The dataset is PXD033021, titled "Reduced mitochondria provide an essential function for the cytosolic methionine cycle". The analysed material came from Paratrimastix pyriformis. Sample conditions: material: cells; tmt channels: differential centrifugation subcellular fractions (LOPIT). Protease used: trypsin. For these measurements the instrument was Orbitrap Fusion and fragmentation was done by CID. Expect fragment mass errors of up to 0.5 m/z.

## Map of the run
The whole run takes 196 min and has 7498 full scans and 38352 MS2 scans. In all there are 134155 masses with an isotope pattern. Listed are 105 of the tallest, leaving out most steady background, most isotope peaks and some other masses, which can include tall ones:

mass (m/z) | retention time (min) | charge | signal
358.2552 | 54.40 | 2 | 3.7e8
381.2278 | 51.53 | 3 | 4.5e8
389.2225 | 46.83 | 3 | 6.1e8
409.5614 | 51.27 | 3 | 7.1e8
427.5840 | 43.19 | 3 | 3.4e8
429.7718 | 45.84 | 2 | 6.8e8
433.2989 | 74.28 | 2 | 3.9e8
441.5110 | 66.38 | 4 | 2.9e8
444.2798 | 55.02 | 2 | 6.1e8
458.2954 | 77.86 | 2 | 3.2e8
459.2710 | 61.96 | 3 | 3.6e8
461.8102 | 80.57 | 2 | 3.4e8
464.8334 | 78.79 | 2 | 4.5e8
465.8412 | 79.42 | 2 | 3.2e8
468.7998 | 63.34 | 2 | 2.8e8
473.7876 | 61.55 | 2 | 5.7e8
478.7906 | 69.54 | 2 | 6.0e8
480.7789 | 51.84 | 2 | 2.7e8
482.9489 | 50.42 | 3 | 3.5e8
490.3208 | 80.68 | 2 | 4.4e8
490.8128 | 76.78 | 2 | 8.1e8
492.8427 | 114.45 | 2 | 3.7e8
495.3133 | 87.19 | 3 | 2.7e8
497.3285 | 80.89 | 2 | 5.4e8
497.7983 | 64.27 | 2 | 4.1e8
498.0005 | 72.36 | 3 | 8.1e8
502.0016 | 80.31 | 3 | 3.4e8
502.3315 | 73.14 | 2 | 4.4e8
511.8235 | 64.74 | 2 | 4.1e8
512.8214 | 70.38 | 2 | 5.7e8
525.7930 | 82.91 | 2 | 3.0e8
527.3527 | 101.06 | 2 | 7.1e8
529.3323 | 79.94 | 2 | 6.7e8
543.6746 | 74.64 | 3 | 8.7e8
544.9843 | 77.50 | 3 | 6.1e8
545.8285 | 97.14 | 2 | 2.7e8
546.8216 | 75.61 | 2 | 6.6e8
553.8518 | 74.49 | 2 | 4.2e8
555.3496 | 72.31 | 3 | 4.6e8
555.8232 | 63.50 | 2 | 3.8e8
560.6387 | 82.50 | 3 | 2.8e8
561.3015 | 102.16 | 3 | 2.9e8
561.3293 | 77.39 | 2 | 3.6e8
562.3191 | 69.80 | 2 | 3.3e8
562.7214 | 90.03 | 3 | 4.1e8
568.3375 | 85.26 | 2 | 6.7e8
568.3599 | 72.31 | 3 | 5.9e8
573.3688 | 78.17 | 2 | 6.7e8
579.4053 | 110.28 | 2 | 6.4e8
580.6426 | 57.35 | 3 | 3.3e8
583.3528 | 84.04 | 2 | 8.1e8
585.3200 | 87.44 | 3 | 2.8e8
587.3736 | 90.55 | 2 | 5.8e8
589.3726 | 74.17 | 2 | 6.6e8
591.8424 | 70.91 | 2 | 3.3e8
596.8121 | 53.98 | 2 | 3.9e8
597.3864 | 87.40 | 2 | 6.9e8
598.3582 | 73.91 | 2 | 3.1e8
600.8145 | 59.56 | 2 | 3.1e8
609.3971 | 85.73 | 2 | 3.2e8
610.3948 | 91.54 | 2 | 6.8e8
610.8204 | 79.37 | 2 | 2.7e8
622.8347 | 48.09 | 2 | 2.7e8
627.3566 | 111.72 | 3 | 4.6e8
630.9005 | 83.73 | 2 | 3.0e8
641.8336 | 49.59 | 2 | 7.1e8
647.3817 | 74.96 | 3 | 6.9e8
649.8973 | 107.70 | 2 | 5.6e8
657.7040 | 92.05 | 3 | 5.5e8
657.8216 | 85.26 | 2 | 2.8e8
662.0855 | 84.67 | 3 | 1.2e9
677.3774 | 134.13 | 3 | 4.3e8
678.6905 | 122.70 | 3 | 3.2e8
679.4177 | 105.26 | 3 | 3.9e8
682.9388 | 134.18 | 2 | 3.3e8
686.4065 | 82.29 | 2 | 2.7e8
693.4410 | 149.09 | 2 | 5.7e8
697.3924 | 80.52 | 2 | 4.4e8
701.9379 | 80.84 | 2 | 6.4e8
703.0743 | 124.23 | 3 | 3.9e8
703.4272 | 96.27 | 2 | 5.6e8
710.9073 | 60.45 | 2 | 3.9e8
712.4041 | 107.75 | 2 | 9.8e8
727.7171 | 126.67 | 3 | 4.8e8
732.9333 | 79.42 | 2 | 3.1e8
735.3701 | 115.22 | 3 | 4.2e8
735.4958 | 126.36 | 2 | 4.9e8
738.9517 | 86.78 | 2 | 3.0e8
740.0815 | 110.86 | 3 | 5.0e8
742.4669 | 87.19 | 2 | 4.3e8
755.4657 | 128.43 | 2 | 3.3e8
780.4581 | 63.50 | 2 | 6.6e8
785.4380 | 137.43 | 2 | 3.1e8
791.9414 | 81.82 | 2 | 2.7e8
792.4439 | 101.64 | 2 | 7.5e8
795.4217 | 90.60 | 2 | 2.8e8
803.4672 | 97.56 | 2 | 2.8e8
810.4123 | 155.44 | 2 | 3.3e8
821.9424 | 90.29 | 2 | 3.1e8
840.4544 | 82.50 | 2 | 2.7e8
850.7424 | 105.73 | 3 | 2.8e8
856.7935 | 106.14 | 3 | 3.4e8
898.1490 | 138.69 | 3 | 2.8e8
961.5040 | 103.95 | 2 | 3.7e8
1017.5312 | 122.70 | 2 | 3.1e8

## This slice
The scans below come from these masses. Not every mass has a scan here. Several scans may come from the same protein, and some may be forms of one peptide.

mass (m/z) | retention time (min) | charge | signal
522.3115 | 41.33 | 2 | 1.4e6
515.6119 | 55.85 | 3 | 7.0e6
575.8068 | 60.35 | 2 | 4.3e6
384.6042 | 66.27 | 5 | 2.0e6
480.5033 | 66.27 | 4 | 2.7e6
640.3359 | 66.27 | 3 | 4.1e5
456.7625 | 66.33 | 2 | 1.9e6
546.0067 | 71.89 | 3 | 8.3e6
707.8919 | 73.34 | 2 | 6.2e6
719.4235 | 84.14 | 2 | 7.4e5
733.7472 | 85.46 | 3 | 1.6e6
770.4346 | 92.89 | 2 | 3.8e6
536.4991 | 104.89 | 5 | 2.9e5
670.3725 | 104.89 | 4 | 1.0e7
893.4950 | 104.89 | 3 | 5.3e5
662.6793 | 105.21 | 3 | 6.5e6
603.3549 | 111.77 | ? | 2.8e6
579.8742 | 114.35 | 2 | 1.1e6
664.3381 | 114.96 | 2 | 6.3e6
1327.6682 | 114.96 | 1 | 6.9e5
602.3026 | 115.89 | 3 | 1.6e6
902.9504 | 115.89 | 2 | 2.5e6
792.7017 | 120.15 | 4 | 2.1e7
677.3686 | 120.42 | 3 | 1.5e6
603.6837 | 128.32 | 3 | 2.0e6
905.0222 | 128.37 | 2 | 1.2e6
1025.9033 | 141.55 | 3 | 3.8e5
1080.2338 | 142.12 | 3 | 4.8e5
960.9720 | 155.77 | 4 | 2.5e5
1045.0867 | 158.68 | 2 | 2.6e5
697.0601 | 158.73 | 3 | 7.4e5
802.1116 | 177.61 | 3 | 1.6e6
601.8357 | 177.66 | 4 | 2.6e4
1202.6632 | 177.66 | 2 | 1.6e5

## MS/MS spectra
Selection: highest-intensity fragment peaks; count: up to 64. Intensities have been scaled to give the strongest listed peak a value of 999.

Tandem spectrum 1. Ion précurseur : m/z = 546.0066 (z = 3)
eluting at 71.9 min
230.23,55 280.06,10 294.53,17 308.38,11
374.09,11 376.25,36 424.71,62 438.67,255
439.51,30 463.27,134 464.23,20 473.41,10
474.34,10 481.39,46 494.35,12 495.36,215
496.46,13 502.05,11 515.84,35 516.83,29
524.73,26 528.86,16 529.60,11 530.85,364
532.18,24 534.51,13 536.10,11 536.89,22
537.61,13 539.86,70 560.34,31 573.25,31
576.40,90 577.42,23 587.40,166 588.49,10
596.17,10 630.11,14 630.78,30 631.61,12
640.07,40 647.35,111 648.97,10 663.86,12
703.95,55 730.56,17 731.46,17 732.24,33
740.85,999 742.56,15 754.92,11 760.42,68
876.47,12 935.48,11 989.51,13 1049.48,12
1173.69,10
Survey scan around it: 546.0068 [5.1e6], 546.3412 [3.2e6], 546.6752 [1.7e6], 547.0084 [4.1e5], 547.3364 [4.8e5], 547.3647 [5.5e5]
Plausible peptides:
1) [TMT6plex]-K[TMT6plex]C[Carbamidomethyl]ELALSK[TMT6plex] | 0.99
Peak identities: y1 at 376.25; y2 at 463.27; y3 at 576.40; y4 at 647.35; y5 at 760.42; b3++ at 438.67; b4++ at 495.36; b5++ at 530.85; b6 at 1173.69; b7++ at 630.78; b1 or b6++ at 587.40; y2 isotope at 464.23; y3 isotope at 577.42

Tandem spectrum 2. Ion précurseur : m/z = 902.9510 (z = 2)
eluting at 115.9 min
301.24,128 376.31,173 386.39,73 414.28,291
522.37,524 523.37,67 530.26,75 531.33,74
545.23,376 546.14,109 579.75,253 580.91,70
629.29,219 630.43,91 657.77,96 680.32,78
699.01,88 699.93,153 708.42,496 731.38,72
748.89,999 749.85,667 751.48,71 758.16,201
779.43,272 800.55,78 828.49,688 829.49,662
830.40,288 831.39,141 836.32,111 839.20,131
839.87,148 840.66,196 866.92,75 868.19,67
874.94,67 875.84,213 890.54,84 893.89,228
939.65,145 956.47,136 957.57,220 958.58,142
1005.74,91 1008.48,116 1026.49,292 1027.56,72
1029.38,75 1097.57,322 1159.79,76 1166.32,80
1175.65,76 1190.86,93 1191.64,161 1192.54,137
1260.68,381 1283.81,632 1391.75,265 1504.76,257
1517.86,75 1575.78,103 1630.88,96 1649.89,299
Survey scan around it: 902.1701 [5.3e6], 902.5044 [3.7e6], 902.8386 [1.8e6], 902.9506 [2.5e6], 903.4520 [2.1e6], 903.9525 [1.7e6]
Plausible peptides:
1) [TMT6plex]-ALMYAGTAC[Carbamidomethyl]DSFLR | 0.99
Peak identities: y4 at 522.37; y9 at 1026.49; y10 at 1097.57; y11 at 1260.68; y12 at 1391.75; y13 at 1504.76; b1 at 301.24; b2 at 414.28; b3 at 545.23; b4 at 708.42; b5 at 779.43; b6 at 836.32; b10 at 1283.81; b12 at 1517.86; b13 at 1630.88; a2 at 386.39; a4 at 680.32; a5 at 751.48; b8 or y9-H2O at 1008.48; prec-H2O++ at 893.89; y4 isotope at 523.37; b3 isotope at 546.14; y9 isotope at 1027.56

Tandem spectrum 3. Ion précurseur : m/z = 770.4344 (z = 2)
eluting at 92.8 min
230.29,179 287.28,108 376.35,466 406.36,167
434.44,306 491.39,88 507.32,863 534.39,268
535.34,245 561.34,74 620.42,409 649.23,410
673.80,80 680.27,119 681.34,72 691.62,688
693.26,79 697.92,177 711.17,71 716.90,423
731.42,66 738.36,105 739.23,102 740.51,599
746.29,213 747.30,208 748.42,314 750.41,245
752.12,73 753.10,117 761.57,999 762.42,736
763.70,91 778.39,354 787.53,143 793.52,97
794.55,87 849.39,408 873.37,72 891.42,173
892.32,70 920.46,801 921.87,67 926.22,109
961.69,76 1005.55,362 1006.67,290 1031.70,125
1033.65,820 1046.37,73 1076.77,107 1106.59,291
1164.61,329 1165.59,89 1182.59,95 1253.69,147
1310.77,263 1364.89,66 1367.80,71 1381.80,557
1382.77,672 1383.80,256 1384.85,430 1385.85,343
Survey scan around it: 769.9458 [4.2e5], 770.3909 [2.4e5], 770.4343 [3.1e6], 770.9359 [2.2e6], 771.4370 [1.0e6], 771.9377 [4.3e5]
Plausible peptides:
1) [TMT6plex]-GFTNEAAIMK[TMT6plex] | 0.99
Peak identities: y1 at 376.35; y3 at 620.42; y4 at 691.62; y6 at 891.42; y7 at 1005.55; y8 at 1106.59; y9 at 1253.69; b1 at 287.28; b2 at 434.44; b3 at 535.34; b4 at 649.23; b5 at 778.39; b6 at 849.39; b7 at 920.46; b8 at 1033.65; b9 at 1164.61; y6-H2O at 873.37; a2 at 406.36; a5 at 750.41; y2 or a3 at 507.32; prec-H2O++ at 761.57; y6 isotope at 892.32; y7 isotope at 1006.67; b9 isotope at 1165.59

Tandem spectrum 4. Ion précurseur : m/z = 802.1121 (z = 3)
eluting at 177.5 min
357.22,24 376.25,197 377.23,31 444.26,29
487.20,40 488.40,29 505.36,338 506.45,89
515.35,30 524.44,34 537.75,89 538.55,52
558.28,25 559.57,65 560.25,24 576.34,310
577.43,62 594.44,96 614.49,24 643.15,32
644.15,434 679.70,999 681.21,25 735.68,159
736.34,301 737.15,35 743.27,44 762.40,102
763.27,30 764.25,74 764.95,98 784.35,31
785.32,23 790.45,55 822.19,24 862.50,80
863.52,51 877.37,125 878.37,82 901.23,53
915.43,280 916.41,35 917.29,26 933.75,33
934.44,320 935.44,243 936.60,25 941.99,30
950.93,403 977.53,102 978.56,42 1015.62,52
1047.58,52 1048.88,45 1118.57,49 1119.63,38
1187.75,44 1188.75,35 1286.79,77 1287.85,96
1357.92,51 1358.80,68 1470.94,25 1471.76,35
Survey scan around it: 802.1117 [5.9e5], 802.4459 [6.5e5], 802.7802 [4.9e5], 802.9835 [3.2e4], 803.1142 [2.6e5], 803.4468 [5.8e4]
Plausible peptides:
1) [TMT6plex]-VDGTFIDPLVAIGDWAEK[TMT6plex] | 0.99
Peak identities: y1 at 376.25; y2 at 505.36; y3 at 576.34; y4 at 762.40; y5 at 877.37; y6 at 934.44; y7 at 1047.58; y7++ at 524.44; y8 at 1118.57; b2 at 444.26; b6 at 862.50; b7 at 977.53; b8++ at 537.75; b9 at 1187.75; b9++ at 594.44; b10 at 1286.79; b10++ at 644.15; b11++ at 679.70; b12 at 1470.94; b12++ at 736.34; b15++ at 915.43; b16++ at 950.93; y2-H2O at 487.20; y3-H2O at 558.28; y1 isotope at 377.23; y2 isotope at 506.45; y3 isotope at 577.43; y4 isotope at 763.27; b6 isotope at 863.52; y5 isotope at 878.37; y6 isotope at 935.44; b7 isotope at 978.56; y8 isotope at 1119.63; b9 isotope at 1188.75

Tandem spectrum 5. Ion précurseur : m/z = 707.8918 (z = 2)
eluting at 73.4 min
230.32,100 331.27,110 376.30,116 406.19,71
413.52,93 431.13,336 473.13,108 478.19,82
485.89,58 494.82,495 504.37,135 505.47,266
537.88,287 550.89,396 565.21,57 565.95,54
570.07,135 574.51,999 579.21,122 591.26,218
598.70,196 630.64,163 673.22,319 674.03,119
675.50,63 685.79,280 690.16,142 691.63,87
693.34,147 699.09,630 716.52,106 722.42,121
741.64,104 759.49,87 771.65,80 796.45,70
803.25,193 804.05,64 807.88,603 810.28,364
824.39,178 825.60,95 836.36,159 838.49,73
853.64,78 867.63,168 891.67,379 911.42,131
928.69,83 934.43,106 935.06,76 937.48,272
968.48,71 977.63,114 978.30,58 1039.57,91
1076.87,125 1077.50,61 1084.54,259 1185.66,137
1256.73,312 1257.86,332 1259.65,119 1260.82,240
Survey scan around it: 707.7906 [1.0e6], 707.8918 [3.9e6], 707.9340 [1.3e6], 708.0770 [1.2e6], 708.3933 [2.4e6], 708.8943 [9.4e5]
Plausible peptides:
1) [TMT6plex]-TFTNMSGAK[TMT6plex] | 0.99
Peak identities: y1 at 376.30; y3 at 504.37; y4 at 591.26; y5 at 722.42; y6 at 836.36; y7 at 937.48; y8 at 1084.54; b1 at 331.27; b2 at 478.19; b3 at 579.21; b4 at 693.34; b5 at 824.39; b6 at 911.42; b7 at 968.48; b8 at 1039.57; b4-H2O at 675.50; a5 at 796.45; prec-H2O++ at 699.09

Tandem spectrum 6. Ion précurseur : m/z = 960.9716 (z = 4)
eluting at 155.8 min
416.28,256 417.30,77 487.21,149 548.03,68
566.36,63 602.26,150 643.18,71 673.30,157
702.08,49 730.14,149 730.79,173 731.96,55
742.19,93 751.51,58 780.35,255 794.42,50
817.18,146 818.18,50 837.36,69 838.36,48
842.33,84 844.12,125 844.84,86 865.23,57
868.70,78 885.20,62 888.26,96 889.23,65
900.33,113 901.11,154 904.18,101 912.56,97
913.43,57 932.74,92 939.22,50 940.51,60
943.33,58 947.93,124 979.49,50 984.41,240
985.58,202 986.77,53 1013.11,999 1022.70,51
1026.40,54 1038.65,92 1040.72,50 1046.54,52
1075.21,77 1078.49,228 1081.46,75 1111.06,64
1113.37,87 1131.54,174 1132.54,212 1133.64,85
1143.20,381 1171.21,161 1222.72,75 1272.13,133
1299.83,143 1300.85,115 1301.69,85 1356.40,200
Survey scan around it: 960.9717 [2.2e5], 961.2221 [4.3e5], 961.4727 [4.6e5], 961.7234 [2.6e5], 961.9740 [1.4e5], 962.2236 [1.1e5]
Plausible peptides:
1) [TMT6plex]-MLEAYFFPAPASESATVLQGTDPAASAASGADAPSGR | 0.99
Peak identities: y4 at 416.28; y5 at 487.21; y6 at 602.26; y7 at 673.30; y8 at 730.14; y9 at 817.18; y10 at 888.26; y12 at 1046.54; y17++ at 751.51; y18++ at 780.35; y19++ at 844.12; y20++ at 900.33; b5 at 837.36; b6 at 984.41; b7 at 1131.54; b9 at 1299.83; b18++ at 1078.49; y4 isotope at 417.30; y9 isotope at 818.18; b5 isotope at 838.36; y10 isotope at 889.23; b9 isotope at 1300.85

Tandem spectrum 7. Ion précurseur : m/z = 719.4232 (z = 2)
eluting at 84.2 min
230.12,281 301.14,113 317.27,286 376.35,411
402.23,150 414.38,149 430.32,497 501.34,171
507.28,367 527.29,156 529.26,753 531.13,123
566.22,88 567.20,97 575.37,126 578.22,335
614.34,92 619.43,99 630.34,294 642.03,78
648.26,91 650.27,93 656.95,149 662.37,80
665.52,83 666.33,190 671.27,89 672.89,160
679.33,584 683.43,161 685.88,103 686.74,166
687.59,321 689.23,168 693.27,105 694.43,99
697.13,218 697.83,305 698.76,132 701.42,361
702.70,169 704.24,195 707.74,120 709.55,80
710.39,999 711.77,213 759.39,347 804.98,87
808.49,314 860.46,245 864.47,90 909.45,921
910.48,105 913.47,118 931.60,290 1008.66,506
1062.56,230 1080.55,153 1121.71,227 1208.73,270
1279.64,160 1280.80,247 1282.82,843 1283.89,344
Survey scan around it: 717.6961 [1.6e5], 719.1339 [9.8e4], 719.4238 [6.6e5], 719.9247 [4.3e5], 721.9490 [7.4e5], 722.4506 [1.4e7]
Plausible peptides:
1) [TMT6plex]-SLVTETAMK[TMT6plex] | 0.99
Peak identities: y1 at 376.35; y2 at 507.28; y3 at 578.22; y4 at 679.33; y5 at 808.49; y6 at 909.45; y7 at 1008.66; y8 at 1121.71; b1 at 317.27; b2 at 430.32; b3 at 529.26; b4 at 630.34; b5 at 759.39; b6 at 860.46; b7 at 931.60; b8 at 1062.56; y4-NH3 at 662.37; b7-H2O at 913.47; a2 at 402.23; a3 at 501.34; prec-H2O++ at 710.39; y6 isotope at 910.48

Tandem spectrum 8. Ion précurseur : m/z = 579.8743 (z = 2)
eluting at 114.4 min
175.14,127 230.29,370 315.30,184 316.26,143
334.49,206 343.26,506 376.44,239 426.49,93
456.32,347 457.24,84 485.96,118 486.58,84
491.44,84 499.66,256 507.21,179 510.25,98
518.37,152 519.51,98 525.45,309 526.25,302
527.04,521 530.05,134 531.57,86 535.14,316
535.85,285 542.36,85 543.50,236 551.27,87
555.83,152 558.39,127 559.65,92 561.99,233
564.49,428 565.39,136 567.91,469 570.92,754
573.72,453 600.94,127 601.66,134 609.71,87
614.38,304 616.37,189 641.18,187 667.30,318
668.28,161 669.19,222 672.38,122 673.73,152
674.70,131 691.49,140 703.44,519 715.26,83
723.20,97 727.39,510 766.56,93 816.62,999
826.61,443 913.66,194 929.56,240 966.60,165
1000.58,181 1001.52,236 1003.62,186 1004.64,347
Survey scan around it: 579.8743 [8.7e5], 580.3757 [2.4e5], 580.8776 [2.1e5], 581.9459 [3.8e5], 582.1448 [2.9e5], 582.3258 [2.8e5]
Plausible peptides:
1) [TMT6plex]-LLSALVSAR | 0.99
Peak identities: y1 at 175.14; y6 at 616.37; y7 at 703.44; y8 at 816.62; b1 at 343.26; b2 at 456.32; b3 at 543.50; b4 at 614.38; b5 at 727.39; b6 at 826.61; b7 at 913.66; b3-H2O at 525.45; b8-H2O at 966.60; a1 at 315.30; prec-H2O++ at 570.92; b2 isotope at 457.24

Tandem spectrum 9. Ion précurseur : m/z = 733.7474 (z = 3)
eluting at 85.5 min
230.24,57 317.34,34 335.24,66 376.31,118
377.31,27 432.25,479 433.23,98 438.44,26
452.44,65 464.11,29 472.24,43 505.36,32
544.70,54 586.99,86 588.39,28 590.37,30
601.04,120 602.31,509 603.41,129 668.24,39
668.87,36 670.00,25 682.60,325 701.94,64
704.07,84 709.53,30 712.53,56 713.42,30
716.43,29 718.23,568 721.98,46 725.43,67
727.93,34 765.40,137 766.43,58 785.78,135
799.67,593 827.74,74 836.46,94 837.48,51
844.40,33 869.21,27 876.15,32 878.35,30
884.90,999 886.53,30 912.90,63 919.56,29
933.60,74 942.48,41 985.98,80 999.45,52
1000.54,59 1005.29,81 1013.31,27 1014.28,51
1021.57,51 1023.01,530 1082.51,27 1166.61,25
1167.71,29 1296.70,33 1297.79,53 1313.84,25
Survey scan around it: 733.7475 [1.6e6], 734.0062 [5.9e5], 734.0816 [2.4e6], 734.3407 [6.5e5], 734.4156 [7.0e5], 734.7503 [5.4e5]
Plausible peptides:
1) [TMT6plex]-SN[Deamidated]NK[TMT6plex]PSLYAYPEK[TMT6plex] | 0.55
2) [TMT6plex]-SNN[Deamidated]K[TMT6plex]PSLYAYPEK[TMT6plex] | 0.40
Peak identities (first sequence): y1 at 376.31; y2 at 505.36; y3 at 602.31; y4 at 765.40; y5 at 836.46; y6 at 999.45; y9 at 1296.70; y11++ at 884.90; b1 at 317.34; b2 at 432.25; b5 at 1000.54; b7++ at 601.04; b8++ at 682.60; b9++ at 718.23; b10++ at 799.67; b4-NH3 at 886.53; y1 isotope at 377.31; b2 isotope at 433.23; y3 isotope at 603.41; y4 isotope at 766.43; y5 isotope at 837.48

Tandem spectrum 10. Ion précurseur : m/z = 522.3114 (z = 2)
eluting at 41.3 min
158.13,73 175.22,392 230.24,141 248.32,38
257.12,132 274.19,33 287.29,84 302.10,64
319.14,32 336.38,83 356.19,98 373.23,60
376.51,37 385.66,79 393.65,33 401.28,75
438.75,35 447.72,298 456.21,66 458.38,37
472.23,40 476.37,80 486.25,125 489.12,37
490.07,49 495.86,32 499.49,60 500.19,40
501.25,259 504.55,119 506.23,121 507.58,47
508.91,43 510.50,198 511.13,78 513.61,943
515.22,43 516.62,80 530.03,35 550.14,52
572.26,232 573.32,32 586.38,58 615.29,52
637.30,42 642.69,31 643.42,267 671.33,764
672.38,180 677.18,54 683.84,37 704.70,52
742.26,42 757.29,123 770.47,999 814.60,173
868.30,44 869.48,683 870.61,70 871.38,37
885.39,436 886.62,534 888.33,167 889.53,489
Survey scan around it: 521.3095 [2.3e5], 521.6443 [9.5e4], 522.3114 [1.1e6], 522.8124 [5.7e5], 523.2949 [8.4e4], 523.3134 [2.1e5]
Plausible peptides:
1) [TMT6plex]-GNGGGVVVR | 0.99
Peak identities: y1 at 175.22; y2 at 274.19; y4 at 472.23; y6 at 586.38; y7 at 643.42; y8 at 757.29; b1 at 287.29; b2 at 401.28; b3 at 458.38; b4 at 515.22; b5 at 572.26; b6 at 671.33; b7 at 770.47; b8 at 869.48; y1-NH3 at 158.13; y2-NH3 at 257.12; y3-NH3 at 356.19; prec-H2O++ at 513.61; b5 isotope at 573.32; b6 isotope at 672.38; b8 isotope at 870.61

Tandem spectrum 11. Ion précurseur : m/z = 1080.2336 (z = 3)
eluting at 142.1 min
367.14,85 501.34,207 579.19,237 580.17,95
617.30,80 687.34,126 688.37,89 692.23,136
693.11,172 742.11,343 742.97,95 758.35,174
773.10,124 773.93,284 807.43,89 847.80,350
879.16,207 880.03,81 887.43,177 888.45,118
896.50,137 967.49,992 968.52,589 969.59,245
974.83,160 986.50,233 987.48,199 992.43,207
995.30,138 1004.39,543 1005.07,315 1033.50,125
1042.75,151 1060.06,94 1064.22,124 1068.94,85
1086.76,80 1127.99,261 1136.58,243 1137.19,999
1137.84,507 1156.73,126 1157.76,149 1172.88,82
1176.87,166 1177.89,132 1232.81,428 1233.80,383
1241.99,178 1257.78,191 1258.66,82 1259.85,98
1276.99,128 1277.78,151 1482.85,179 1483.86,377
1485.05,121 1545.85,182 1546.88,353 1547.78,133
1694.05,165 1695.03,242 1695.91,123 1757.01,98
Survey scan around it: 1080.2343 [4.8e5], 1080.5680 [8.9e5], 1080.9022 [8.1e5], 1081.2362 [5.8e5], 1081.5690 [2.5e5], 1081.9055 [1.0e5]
Plausible peptides:
1) [TMT6plex]-HPIDGFAPPAPTDPNPGATAVVEAWGAVVR | 0.99
Peak identities: y5 at 501.34; y6 at 687.34; y7 at 758.35; y8 at 887.43; y9 at 986.50; y11 at 1156.73; y11++ at 579.19; y12 at 1257.78; y15 at 1482.85; y15++ at 742.11; y17 at 1694.05; y17++ at 847.80; y20++ at 1004.39; y23++ at 1136.58; b1 at 367.14; b6 at 896.50; b7 at 967.49; b10 at 1232.81; b13 at 1545.85; b15 at 1757.01; b15++ at 879.16; b22++ at 1176.87; b24++ at 1276.99; y8 isotope at 888.45; b7 isotope at 968.52; b10 isotope at 1233.80; y12 isotope at 1258.66

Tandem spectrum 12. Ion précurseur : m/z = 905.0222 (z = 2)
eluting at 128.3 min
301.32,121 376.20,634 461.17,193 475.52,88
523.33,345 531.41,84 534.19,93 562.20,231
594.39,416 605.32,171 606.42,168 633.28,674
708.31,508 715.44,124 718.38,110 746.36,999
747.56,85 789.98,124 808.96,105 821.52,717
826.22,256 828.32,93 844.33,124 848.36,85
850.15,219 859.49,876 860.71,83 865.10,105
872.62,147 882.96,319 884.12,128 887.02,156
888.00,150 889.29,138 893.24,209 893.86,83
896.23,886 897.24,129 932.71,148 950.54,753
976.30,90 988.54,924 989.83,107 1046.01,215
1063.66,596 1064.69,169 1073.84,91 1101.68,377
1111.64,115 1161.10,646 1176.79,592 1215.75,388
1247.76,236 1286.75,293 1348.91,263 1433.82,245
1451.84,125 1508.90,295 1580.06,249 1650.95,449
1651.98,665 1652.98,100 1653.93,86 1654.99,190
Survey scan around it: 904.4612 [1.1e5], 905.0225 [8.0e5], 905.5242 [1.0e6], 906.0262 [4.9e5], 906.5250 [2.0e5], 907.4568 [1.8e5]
Plausible peptides:
1) [TMT6plex]-AC[Carbamidomethyl]TALIELNAFK[TMT6plex] | 0.99
Peak identities: y1 at 376.20; y2 at 523.33; y3 at 594.39; y4 at 708.31; y5 at 821.52; y6 at 950.54; y7 at 1063.66; y8 at 1176.79; y9 at 1247.76; y10 at 1348.91; y11 at 1508.90; b1 at 301.32; b2 at 461.17; b3 at 562.20; b4 at 633.28; b5 at 746.36; b6 at 859.49; b7 at 988.54; b8 at 1101.68; b9 at 1215.75; b10 at 1286.75; b11 at 1433.82; a3 at 534.19; a4 at 605.32; a5 at 718.38; prec-H2O++ at 896.23; y7 isotope at 1064.69

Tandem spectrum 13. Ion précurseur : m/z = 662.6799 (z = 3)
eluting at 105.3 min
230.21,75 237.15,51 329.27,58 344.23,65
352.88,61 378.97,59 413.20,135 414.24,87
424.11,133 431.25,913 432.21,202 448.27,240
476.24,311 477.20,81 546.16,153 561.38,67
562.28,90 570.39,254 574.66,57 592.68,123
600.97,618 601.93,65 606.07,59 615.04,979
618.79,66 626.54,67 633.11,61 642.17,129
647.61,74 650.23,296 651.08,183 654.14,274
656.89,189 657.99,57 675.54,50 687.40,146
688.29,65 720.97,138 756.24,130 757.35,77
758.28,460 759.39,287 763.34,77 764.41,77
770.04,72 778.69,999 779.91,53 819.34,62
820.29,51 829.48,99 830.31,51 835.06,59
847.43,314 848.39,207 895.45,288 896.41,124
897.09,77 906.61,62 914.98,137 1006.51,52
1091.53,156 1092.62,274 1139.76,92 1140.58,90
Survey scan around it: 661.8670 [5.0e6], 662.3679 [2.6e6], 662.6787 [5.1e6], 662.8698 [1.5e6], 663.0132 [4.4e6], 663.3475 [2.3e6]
Plausible peptides:
1) [TMT6plex]-VFPNC[Carbamidomethyl]PFHVLDQQR | 0.99
Peak identities: y3 at 431.25; y6 at 758.28; y7 at 895.45; y9++ at 570.39; y10++ at 650.23; y12++ at 756.24; b1 at 329.27; b2 at 476.24; b4 at 687.40; b5 at 847.43; b7 at 1091.53; b8++ at 615.04; b10++ at 720.97; b11++ at 778.69; b13++ at 906.61; y3-H2O at 413.20; y9-H2O++ at 561.38; a2 or y7++ at 448.27; y4 or b7++ at 546.16; y13++ or b5-H2O at 829.48; prec-H2O+++ at 656.89; y3 isotope at 432.21; b2 isotope at 477.20; b4 isotope at 688.29; y6 isotope at 759.39; b5 isotope at 848.39; y7 isotope at 896.41

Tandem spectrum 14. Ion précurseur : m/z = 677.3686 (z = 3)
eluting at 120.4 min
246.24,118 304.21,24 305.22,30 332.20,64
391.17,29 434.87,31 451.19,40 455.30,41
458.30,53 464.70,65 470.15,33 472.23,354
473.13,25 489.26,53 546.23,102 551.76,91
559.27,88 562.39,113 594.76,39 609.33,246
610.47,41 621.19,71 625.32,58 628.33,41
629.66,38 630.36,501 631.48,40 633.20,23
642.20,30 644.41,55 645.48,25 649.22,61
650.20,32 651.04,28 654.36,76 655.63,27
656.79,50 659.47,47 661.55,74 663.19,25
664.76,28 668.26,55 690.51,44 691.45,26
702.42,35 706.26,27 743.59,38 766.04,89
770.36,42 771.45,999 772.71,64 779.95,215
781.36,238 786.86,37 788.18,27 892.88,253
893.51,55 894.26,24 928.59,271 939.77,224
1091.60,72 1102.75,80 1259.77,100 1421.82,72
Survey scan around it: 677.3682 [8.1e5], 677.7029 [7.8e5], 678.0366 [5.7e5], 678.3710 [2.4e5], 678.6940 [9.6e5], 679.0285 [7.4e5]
Plausible peptides:
1) [TMT6plex]-LDTLVPAYFTAHPEAR | 0.99
Peak identities: y2 at 246.24; y4 at 472.23; y5 at 609.33; y5++ at 305.22; y7 at 781.36; y8++ at 464.70; y9 at 1091.60; y9++ at 546.23; y11 at 1259.77; y11++ at 630.36; y14++ at 786.86; b2 at 458.30; b3 at 559.27; b5 at 771.45; b7 at 939.77; b8 at 1102.75; b8++ at 551.76; b11 at 1421.82; b12++ at 779.95; b14++ at 892.88; y4-NH3 at 455.30; b4-H2O at 654.36; y8 or b15++ at 928.59; y4 isotope at 473.13; y5 isotope at 610.47

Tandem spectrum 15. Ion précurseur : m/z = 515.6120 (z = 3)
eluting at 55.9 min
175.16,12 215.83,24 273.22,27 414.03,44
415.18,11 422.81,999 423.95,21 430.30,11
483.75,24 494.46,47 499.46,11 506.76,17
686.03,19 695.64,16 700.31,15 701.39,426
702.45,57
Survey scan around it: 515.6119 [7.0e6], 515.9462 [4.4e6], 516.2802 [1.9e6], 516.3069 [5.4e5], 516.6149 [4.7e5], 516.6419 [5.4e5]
Plausible peptides:
1) [TMT6plex]-VAVSDPSDDVRR | 0.90
Peak identities: y3++ at 215.83; y4++ at 273.22; y7++ at 422.81; b5 at 701.39; b5 isotope at 702.45

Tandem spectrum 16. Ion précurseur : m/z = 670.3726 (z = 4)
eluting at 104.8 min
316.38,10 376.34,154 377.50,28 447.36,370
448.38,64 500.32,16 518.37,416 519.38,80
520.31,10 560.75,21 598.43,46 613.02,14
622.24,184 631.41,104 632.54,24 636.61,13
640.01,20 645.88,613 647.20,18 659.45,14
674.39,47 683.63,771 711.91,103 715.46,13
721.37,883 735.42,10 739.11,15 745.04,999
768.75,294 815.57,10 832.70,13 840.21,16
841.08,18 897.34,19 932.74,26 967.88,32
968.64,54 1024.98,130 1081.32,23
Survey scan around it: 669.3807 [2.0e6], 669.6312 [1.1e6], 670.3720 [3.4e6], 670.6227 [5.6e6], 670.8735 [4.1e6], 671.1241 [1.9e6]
Plausible peptides:
1) [TMT6plex]-TLAENEQFQDHHLAALLAAK[TMT6plex] | 0.90
Peak identities: y1 at 376.34; y2 at 447.36; y3 at 518.37; y4 at 631.41; b12+++ at 560.75; b14++ at 932.74; b14+++ at 622.24; b15++ at 967.88; b16++ at 1024.98; b16+++ at 683.63; b17++ at 1081.32; b17+++ at 721.37; b18+++ at 745.04; b19+++ at 768.75; b15+++ or b9++ at 645.88; y1 isotope at 377.50; y2 isotope at 448.38; y3 isotope at 519.38; y4 isotope at 632.54

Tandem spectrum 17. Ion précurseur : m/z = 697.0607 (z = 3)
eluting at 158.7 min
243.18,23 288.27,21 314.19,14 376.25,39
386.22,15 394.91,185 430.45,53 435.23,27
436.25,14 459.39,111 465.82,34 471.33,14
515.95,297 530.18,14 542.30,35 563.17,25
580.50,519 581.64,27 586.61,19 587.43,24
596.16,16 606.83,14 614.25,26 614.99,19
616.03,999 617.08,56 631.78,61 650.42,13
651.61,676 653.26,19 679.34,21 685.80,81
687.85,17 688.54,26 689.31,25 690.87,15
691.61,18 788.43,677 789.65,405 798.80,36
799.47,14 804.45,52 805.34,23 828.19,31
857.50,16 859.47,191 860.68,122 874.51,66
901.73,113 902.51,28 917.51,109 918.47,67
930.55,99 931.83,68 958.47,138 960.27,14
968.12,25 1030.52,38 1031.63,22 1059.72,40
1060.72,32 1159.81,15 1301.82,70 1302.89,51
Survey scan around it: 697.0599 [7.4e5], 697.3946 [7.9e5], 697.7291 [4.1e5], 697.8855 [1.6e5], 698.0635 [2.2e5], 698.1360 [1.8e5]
Plausible peptides:
1) [TMT6plex]-QLAFDLLEAAPQQFIR | 0.99
Peak identities: y2 at 288.27; y3 at 435.23; y6 at 788.43; y6++ at 394.91; y7 at 859.47; y7++ at 430.45; y8 at 930.55; y8++ at 465.82; b2 at 471.33; b3 at 542.30; b5 at 804.45; b6 at 917.51; b6++ at 459.39; b7 at 1030.52; b7++ at 515.95; b8++ at 580.50; b9++ at 616.03; b10 at 1301.82; b10++ at 651.61; b13++ at 828.19; b14++ at 901.73; b15++ at 958.47; b5 isotope at 805.34; b6 isotope at 918.47; b7 isotope at 1031.63; b10 isotope at 1302.89

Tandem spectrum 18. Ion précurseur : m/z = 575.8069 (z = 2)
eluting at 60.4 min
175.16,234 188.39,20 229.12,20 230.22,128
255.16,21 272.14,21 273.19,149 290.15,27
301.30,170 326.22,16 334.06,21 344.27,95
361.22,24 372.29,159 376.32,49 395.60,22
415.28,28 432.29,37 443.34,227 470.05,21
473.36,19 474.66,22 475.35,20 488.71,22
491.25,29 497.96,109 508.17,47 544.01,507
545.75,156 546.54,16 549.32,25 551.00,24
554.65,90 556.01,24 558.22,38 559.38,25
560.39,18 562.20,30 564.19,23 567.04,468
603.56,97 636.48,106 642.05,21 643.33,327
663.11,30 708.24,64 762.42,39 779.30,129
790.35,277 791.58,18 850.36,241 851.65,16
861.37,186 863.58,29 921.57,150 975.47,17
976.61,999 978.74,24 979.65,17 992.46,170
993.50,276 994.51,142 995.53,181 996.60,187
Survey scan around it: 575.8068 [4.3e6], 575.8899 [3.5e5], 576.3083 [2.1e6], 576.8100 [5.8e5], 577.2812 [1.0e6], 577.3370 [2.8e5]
Plausible peptides:
1) [TMT6plex]-AAAEAFADR | 0.99
Peak identities: y1 at 175.16; y2 at 290.15; y3 at 361.22; y4 at 508.17; y6 at 708.24; y7 at 779.30; y8 at 850.36; b1 at 301.30; b2 at 372.29; b3 at 443.34; b5 at 643.33; b6 at 790.35; b7 at 861.37; b8 at 976.61; y2-H2O at 272.14; y4-NH3 at 491.25; y5-NH3 at 562.20; a1 at 273.19; a2 at 344.27; a3 at 415.28; prec-H2O++ at 567.04

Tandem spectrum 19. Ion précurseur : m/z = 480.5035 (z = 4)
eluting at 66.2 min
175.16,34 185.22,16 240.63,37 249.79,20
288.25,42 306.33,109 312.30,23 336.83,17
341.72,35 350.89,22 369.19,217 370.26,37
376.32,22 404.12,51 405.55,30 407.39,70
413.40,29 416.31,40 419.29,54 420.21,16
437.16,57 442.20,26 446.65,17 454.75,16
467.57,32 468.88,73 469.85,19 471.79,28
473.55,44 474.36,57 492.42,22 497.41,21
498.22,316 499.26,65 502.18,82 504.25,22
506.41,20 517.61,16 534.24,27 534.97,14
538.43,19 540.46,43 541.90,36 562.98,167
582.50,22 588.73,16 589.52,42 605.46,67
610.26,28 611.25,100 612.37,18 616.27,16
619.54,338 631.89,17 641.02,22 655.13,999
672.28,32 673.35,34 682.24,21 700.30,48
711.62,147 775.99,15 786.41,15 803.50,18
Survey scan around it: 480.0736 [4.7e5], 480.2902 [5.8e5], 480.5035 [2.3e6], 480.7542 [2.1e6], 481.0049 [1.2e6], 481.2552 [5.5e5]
Plausible peptides:
1) [TMT6plex]-GEFHHVMGLAIEGHR | 0.99
Peak identities: y1 at 175.16; y3 at 369.19; y4 at 498.22; y5 at 611.25; y5++ at 306.33; y9++ at 492.42; y10++ at 541.90; y13+++ at 502.18; b2 at 416.31; b4 at 700.30; b7++ at 534.24; b8++ at 562.98; b9++ at 619.54; b10++ at 655.13; b11++ at 711.62; y3 isotope at 370.26; y4 isotope at 499.26; y5 isotope at 612.37

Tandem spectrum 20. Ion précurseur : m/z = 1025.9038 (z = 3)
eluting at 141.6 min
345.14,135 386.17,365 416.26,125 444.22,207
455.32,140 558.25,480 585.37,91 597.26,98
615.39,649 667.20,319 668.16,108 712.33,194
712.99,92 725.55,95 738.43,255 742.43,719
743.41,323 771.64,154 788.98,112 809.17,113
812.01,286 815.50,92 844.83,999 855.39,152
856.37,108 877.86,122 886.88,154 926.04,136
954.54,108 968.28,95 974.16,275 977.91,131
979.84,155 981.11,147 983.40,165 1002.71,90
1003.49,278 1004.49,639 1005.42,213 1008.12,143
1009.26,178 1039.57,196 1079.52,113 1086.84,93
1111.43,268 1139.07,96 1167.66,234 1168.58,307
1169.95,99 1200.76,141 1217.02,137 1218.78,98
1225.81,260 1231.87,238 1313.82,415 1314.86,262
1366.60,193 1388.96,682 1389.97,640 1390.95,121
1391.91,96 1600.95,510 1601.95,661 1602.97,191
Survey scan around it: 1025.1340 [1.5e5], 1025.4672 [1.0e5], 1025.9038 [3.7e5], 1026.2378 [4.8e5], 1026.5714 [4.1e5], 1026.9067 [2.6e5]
Plausible peptides:
1) [TMT6plex]-DVNGPPPDPK[TMT6plex]PDYGEAIIPPLLFR | 0.99
Peak identities: y6 at 742.43; y7 at 855.39; y9 at 1039.57; y10 at 1168.58; y11 at 1225.81; y12 at 1388.96; y14 at 1600.95; y15++ at 979.84; y19+++ at 788.98; y23++ at 1366.60; b1 at 345.14; b2 at 444.22; b3 at 558.25; b4 at 615.39; b5 at 712.33; b10++ at 738.43; b12++ at 844.83; b13++ at 926.04; b14++ at 954.54; b17++ at 1111.43; b18++ at 1167.66; b4-H2O at 597.26; b8-H2O at 1003.49; b8-NH3 at 1004.49; a2 at 416.26; y6 isotope at 743.41; y7 isotope at 856.37; b8-NH3 isotope at 1005.42; y12 isotope at 1389.97

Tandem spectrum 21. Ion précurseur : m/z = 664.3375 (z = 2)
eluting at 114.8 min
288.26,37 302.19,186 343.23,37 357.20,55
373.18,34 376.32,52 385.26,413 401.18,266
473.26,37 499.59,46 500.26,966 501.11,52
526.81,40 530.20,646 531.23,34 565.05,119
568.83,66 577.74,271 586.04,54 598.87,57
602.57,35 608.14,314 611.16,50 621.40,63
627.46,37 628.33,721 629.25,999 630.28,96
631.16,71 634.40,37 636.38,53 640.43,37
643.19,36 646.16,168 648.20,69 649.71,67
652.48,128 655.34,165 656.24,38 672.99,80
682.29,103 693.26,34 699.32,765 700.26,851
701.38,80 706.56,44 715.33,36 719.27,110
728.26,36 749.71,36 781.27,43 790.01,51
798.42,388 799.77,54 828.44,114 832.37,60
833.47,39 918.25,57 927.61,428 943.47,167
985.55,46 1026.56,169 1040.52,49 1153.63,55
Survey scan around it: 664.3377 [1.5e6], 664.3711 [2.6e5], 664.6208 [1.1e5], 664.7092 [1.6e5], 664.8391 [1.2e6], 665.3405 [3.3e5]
Plausible peptides:
1) [Acetyl]-MQVEVAQDPLR | 0.99
Peak identities: y2 at 288.26; y3 at 385.26; y4 at 500.26; y5 at 628.33; y6 at 699.32; y7 at 798.42; y8 at 927.61; y9 at 1026.56; y10++ at 577.74; b2 at 302.19; b3 at 401.18; b4 at 530.20; b5 at 629.25; b6 at 700.26; b7 at 828.44; b8 at 943.47; b9 at 1040.52; b10 at 1153.63; a3 at 373.18; b6-H2O or y6-NH3 at 682.29; prec-H2O++ at 655.34; y4 isotope at 501.11; b4 isotope at 531.23; b5 isotope at 630.28; b6 isotope at 701.38

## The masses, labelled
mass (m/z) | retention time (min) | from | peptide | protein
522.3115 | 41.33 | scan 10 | [TMT6plex]-GNGGGVVVR | Tail specific protease domain-containing protein (A0ABQ8UIP2)
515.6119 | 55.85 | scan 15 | [TMT6plex]-VAVSDPSDDVRR | 26S proteasome non-ATPase regulatory subunit 1 B (A0ABQ8UL47)
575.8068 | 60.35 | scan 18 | [TMT6plex]-AAAEAFADR | Cathepsin B (A0ABQ8UT81)
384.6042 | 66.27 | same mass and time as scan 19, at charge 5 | [TMT6plex]-GEFHHVMGLAIEGHR | 26S proteasome non-ATPase regulatory subunit 1 B (A0ABQ8UL47)
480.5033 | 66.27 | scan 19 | [TMT6plex]-GEFHHVMGLAIEGHR | 26S proteasome non-ATPase regulatory subunit 1 B (A0ABQ8UL47)
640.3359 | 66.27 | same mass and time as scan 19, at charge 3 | [TMT6plex]-GEFHHVMGLAIEGHR | 26S proteasome non-ATPase regulatory subunit 1 B (A0ABQ8UL47)
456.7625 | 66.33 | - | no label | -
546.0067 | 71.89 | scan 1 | [TMT6plex]-K[TMT6plex]C[Carbamidomethyl]ELALSK[TMT6plex] | 26S proteasome non-ATPase regulatory subunit 1 B (A0ABQ8UL47)
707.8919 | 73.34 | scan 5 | [TMT6plex]-TFTNMSGAK[TMT6plex] | Tail specific protease domain-containing protein (A0ABQ8UIP2)
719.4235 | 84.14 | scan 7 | [TMT6plex]-SLVTETAMK[TMT6plex] | 26S proteasome non-ATPase regulatory subunit 1 B (A0ABQ8UL47)
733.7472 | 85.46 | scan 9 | [TMT6plex]-SN[Deamidated]NK[TMT6plex]PSLYAYPEK[TMT6plex] (site uncertain) | 26S proteasome non-ATPase regulatory subunit 1 B (A0ABQ8UL47)
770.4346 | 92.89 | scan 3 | [TMT6plex]-GFTNEAAIMK[TMT6plex] | Cathepsin B (A0ABQ8UT81)
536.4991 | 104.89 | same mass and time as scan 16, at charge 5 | [TMT6plex]-TLAENEQFQDHHLAALLAAK[TMT6plex] | 26S proteasome non-ATPase regulatory subunit 1 B (A0ABQ8UL47)
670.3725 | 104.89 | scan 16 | [TMT6plex]-TLAENEQFQDHHLAALLAAK[TMT6plex] | 26S proteasome non-ATPase regulatory subunit 1 B (A0ABQ8UL47)
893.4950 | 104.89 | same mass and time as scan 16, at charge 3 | [TMT6plex]-TLAENEQFQDHHLAALLAAK[TMT6plex] | 26S proteasome non-ATPase regulatory subunit 1 B (A0ABQ8UL47)
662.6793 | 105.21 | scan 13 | [TMT6plex]-VFPNC[Carbamidomethyl]PFHVLDQQR | Cathepsin B (A0ABQ8UT81)
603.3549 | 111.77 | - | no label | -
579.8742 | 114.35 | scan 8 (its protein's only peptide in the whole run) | [TMT6plex]-LLSALVSAR | DNA alkylation repair enzyme superfamily (A0ABQ8U3Q4) (rests on one peptide)
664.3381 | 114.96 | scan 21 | [Acetyl]-MQVEVAQDPLR | 26S proteasome non-ATPase regulatory subunit 1 B (A0ABQ8UL47)
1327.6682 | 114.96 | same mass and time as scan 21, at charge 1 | [Acetyl]-MQVEVAQDPLR | 26S proteasome non-ATPase regulatory subunit 1 B (A0ABQ8UL47)
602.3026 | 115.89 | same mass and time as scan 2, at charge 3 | [TMT6plex]-ALMYAGTAC[Carbamidomethyl]DSFLR | 26S proteasome non-ATPase regulatory subunit 1 B (A0ABQ8UL47)
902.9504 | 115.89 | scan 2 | [TMT6plex]-ALMYAGTAC[Carbamidomethyl]DSFLR | 26S proteasome non-ATPase regulatory subunit 1 B (A0ABQ8UL47)
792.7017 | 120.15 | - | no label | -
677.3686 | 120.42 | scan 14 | [TMT6plex]-LDTLVPAYFTAHPEAR | Tail specific protease domain-containing protein (A0ABQ8UIP2)
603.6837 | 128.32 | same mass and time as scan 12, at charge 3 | [TMT6plex]-AC[Carbamidomethyl]TALIELNAFK[TMT6plex] | Tail specific protease domain-containing protein (A0ABQ8UIP2)
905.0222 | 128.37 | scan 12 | [TMT6plex]-AC[Carbamidomethyl]TALIELNAFK[TMT6plex] | Tail specific protease domain-containing protein (A0ABQ8UIP2)
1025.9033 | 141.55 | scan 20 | [TMT6plex]-DVNGPPPDPK[TMT6plex]PDYGEAIIPPLLFR | FMP27/BLTP2/Hobbit GFWDK motif-containing RBG unit domain-containing protein (A0ABQ8UFG2)
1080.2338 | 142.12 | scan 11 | [TMT6plex]-HPIDGFAPPAPTDPNPGATAVVEAWGAVVR | FMP27/BLTP2/Hobbit GFWDK motif-containing RBG unit domain-containing protein (A0ABQ8UFG2)
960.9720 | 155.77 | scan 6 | [TMT6plex]-MLEAYFFPAPASESATVLQGTDPAASAASGADAPSGR | FMP27/BLTP2/Hobbit GFWDK motif-containing RBG unit domain-containing protein (A0ABQ8UFG2)
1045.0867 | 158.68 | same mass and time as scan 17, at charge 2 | [TMT6plex]-QLAFDLLEAAPQQFIR | 26S proteasome non-ATPase regulatory subunit 1 B (A0ABQ8UL47)
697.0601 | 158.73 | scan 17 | [TMT6plex]-QLAFDLLEAAPQQFIR | 26S proteasome non-ATPase regulatory subunit 1 B (A0ABQ8UL47)
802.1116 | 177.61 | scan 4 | [TMT6plex]-VDGTFIDPLVAIGDWAEK[TMT6plex] | Tail specific protease domain-containing protein (A0ABQ8UIP2)
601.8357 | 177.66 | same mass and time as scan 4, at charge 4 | [TMT6plex]-VDGTFIDPLVAIGDWAEK[TMT6plex] | Tail specific protease domain-containing protein (A0ABQ8UIP2)
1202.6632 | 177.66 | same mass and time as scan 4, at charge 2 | [TMT6plex]-VDGTFIDPLVAIGDWAEK[TMT6plex] | Tail specific protease domain-containing protein (A0ABQ8UIP2)

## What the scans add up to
- Scans 1, 2, 7, 9, 15, 16, 17, 19 and 21: 9 peptides of 26S proteasome non-ATPase regulatory subunit 1 B (PAPYR_5633, A0ABQ8UL47). These scans cover residues 1-11, 55-74, 145-167, 255-270, 345-358, 588-599, 787-799 and 896-904 of its 919 residues.
- Scans 3, 13 and 18: 3 peptides of Cathepsin B (PAPYR_952, A0ABQ8UT81). These scans cover residues 91-104, 112-120 and 206-215 of its 306 residues.
- Scans 4, 5, 10, 12 and 14: 5 peptides of Tail specific protease domain-containing protein (PAPYR_5963, A0ABQ8UIP2). These scans cover residues 59-70, 153-168, 180-197, 351-359 and 465-473 of its 678 residues.
- Scans 6, 11 and 20: 3 peptides of FMP27/BLTP2/Hobbit GFWDK motif-containing RBG unit domain-containing protein (PAPYR_8080, A0ABQ8UFG2). These scans cover residues 1102-1131, 1181-1204 and 2837-2873 of its 3134 residues.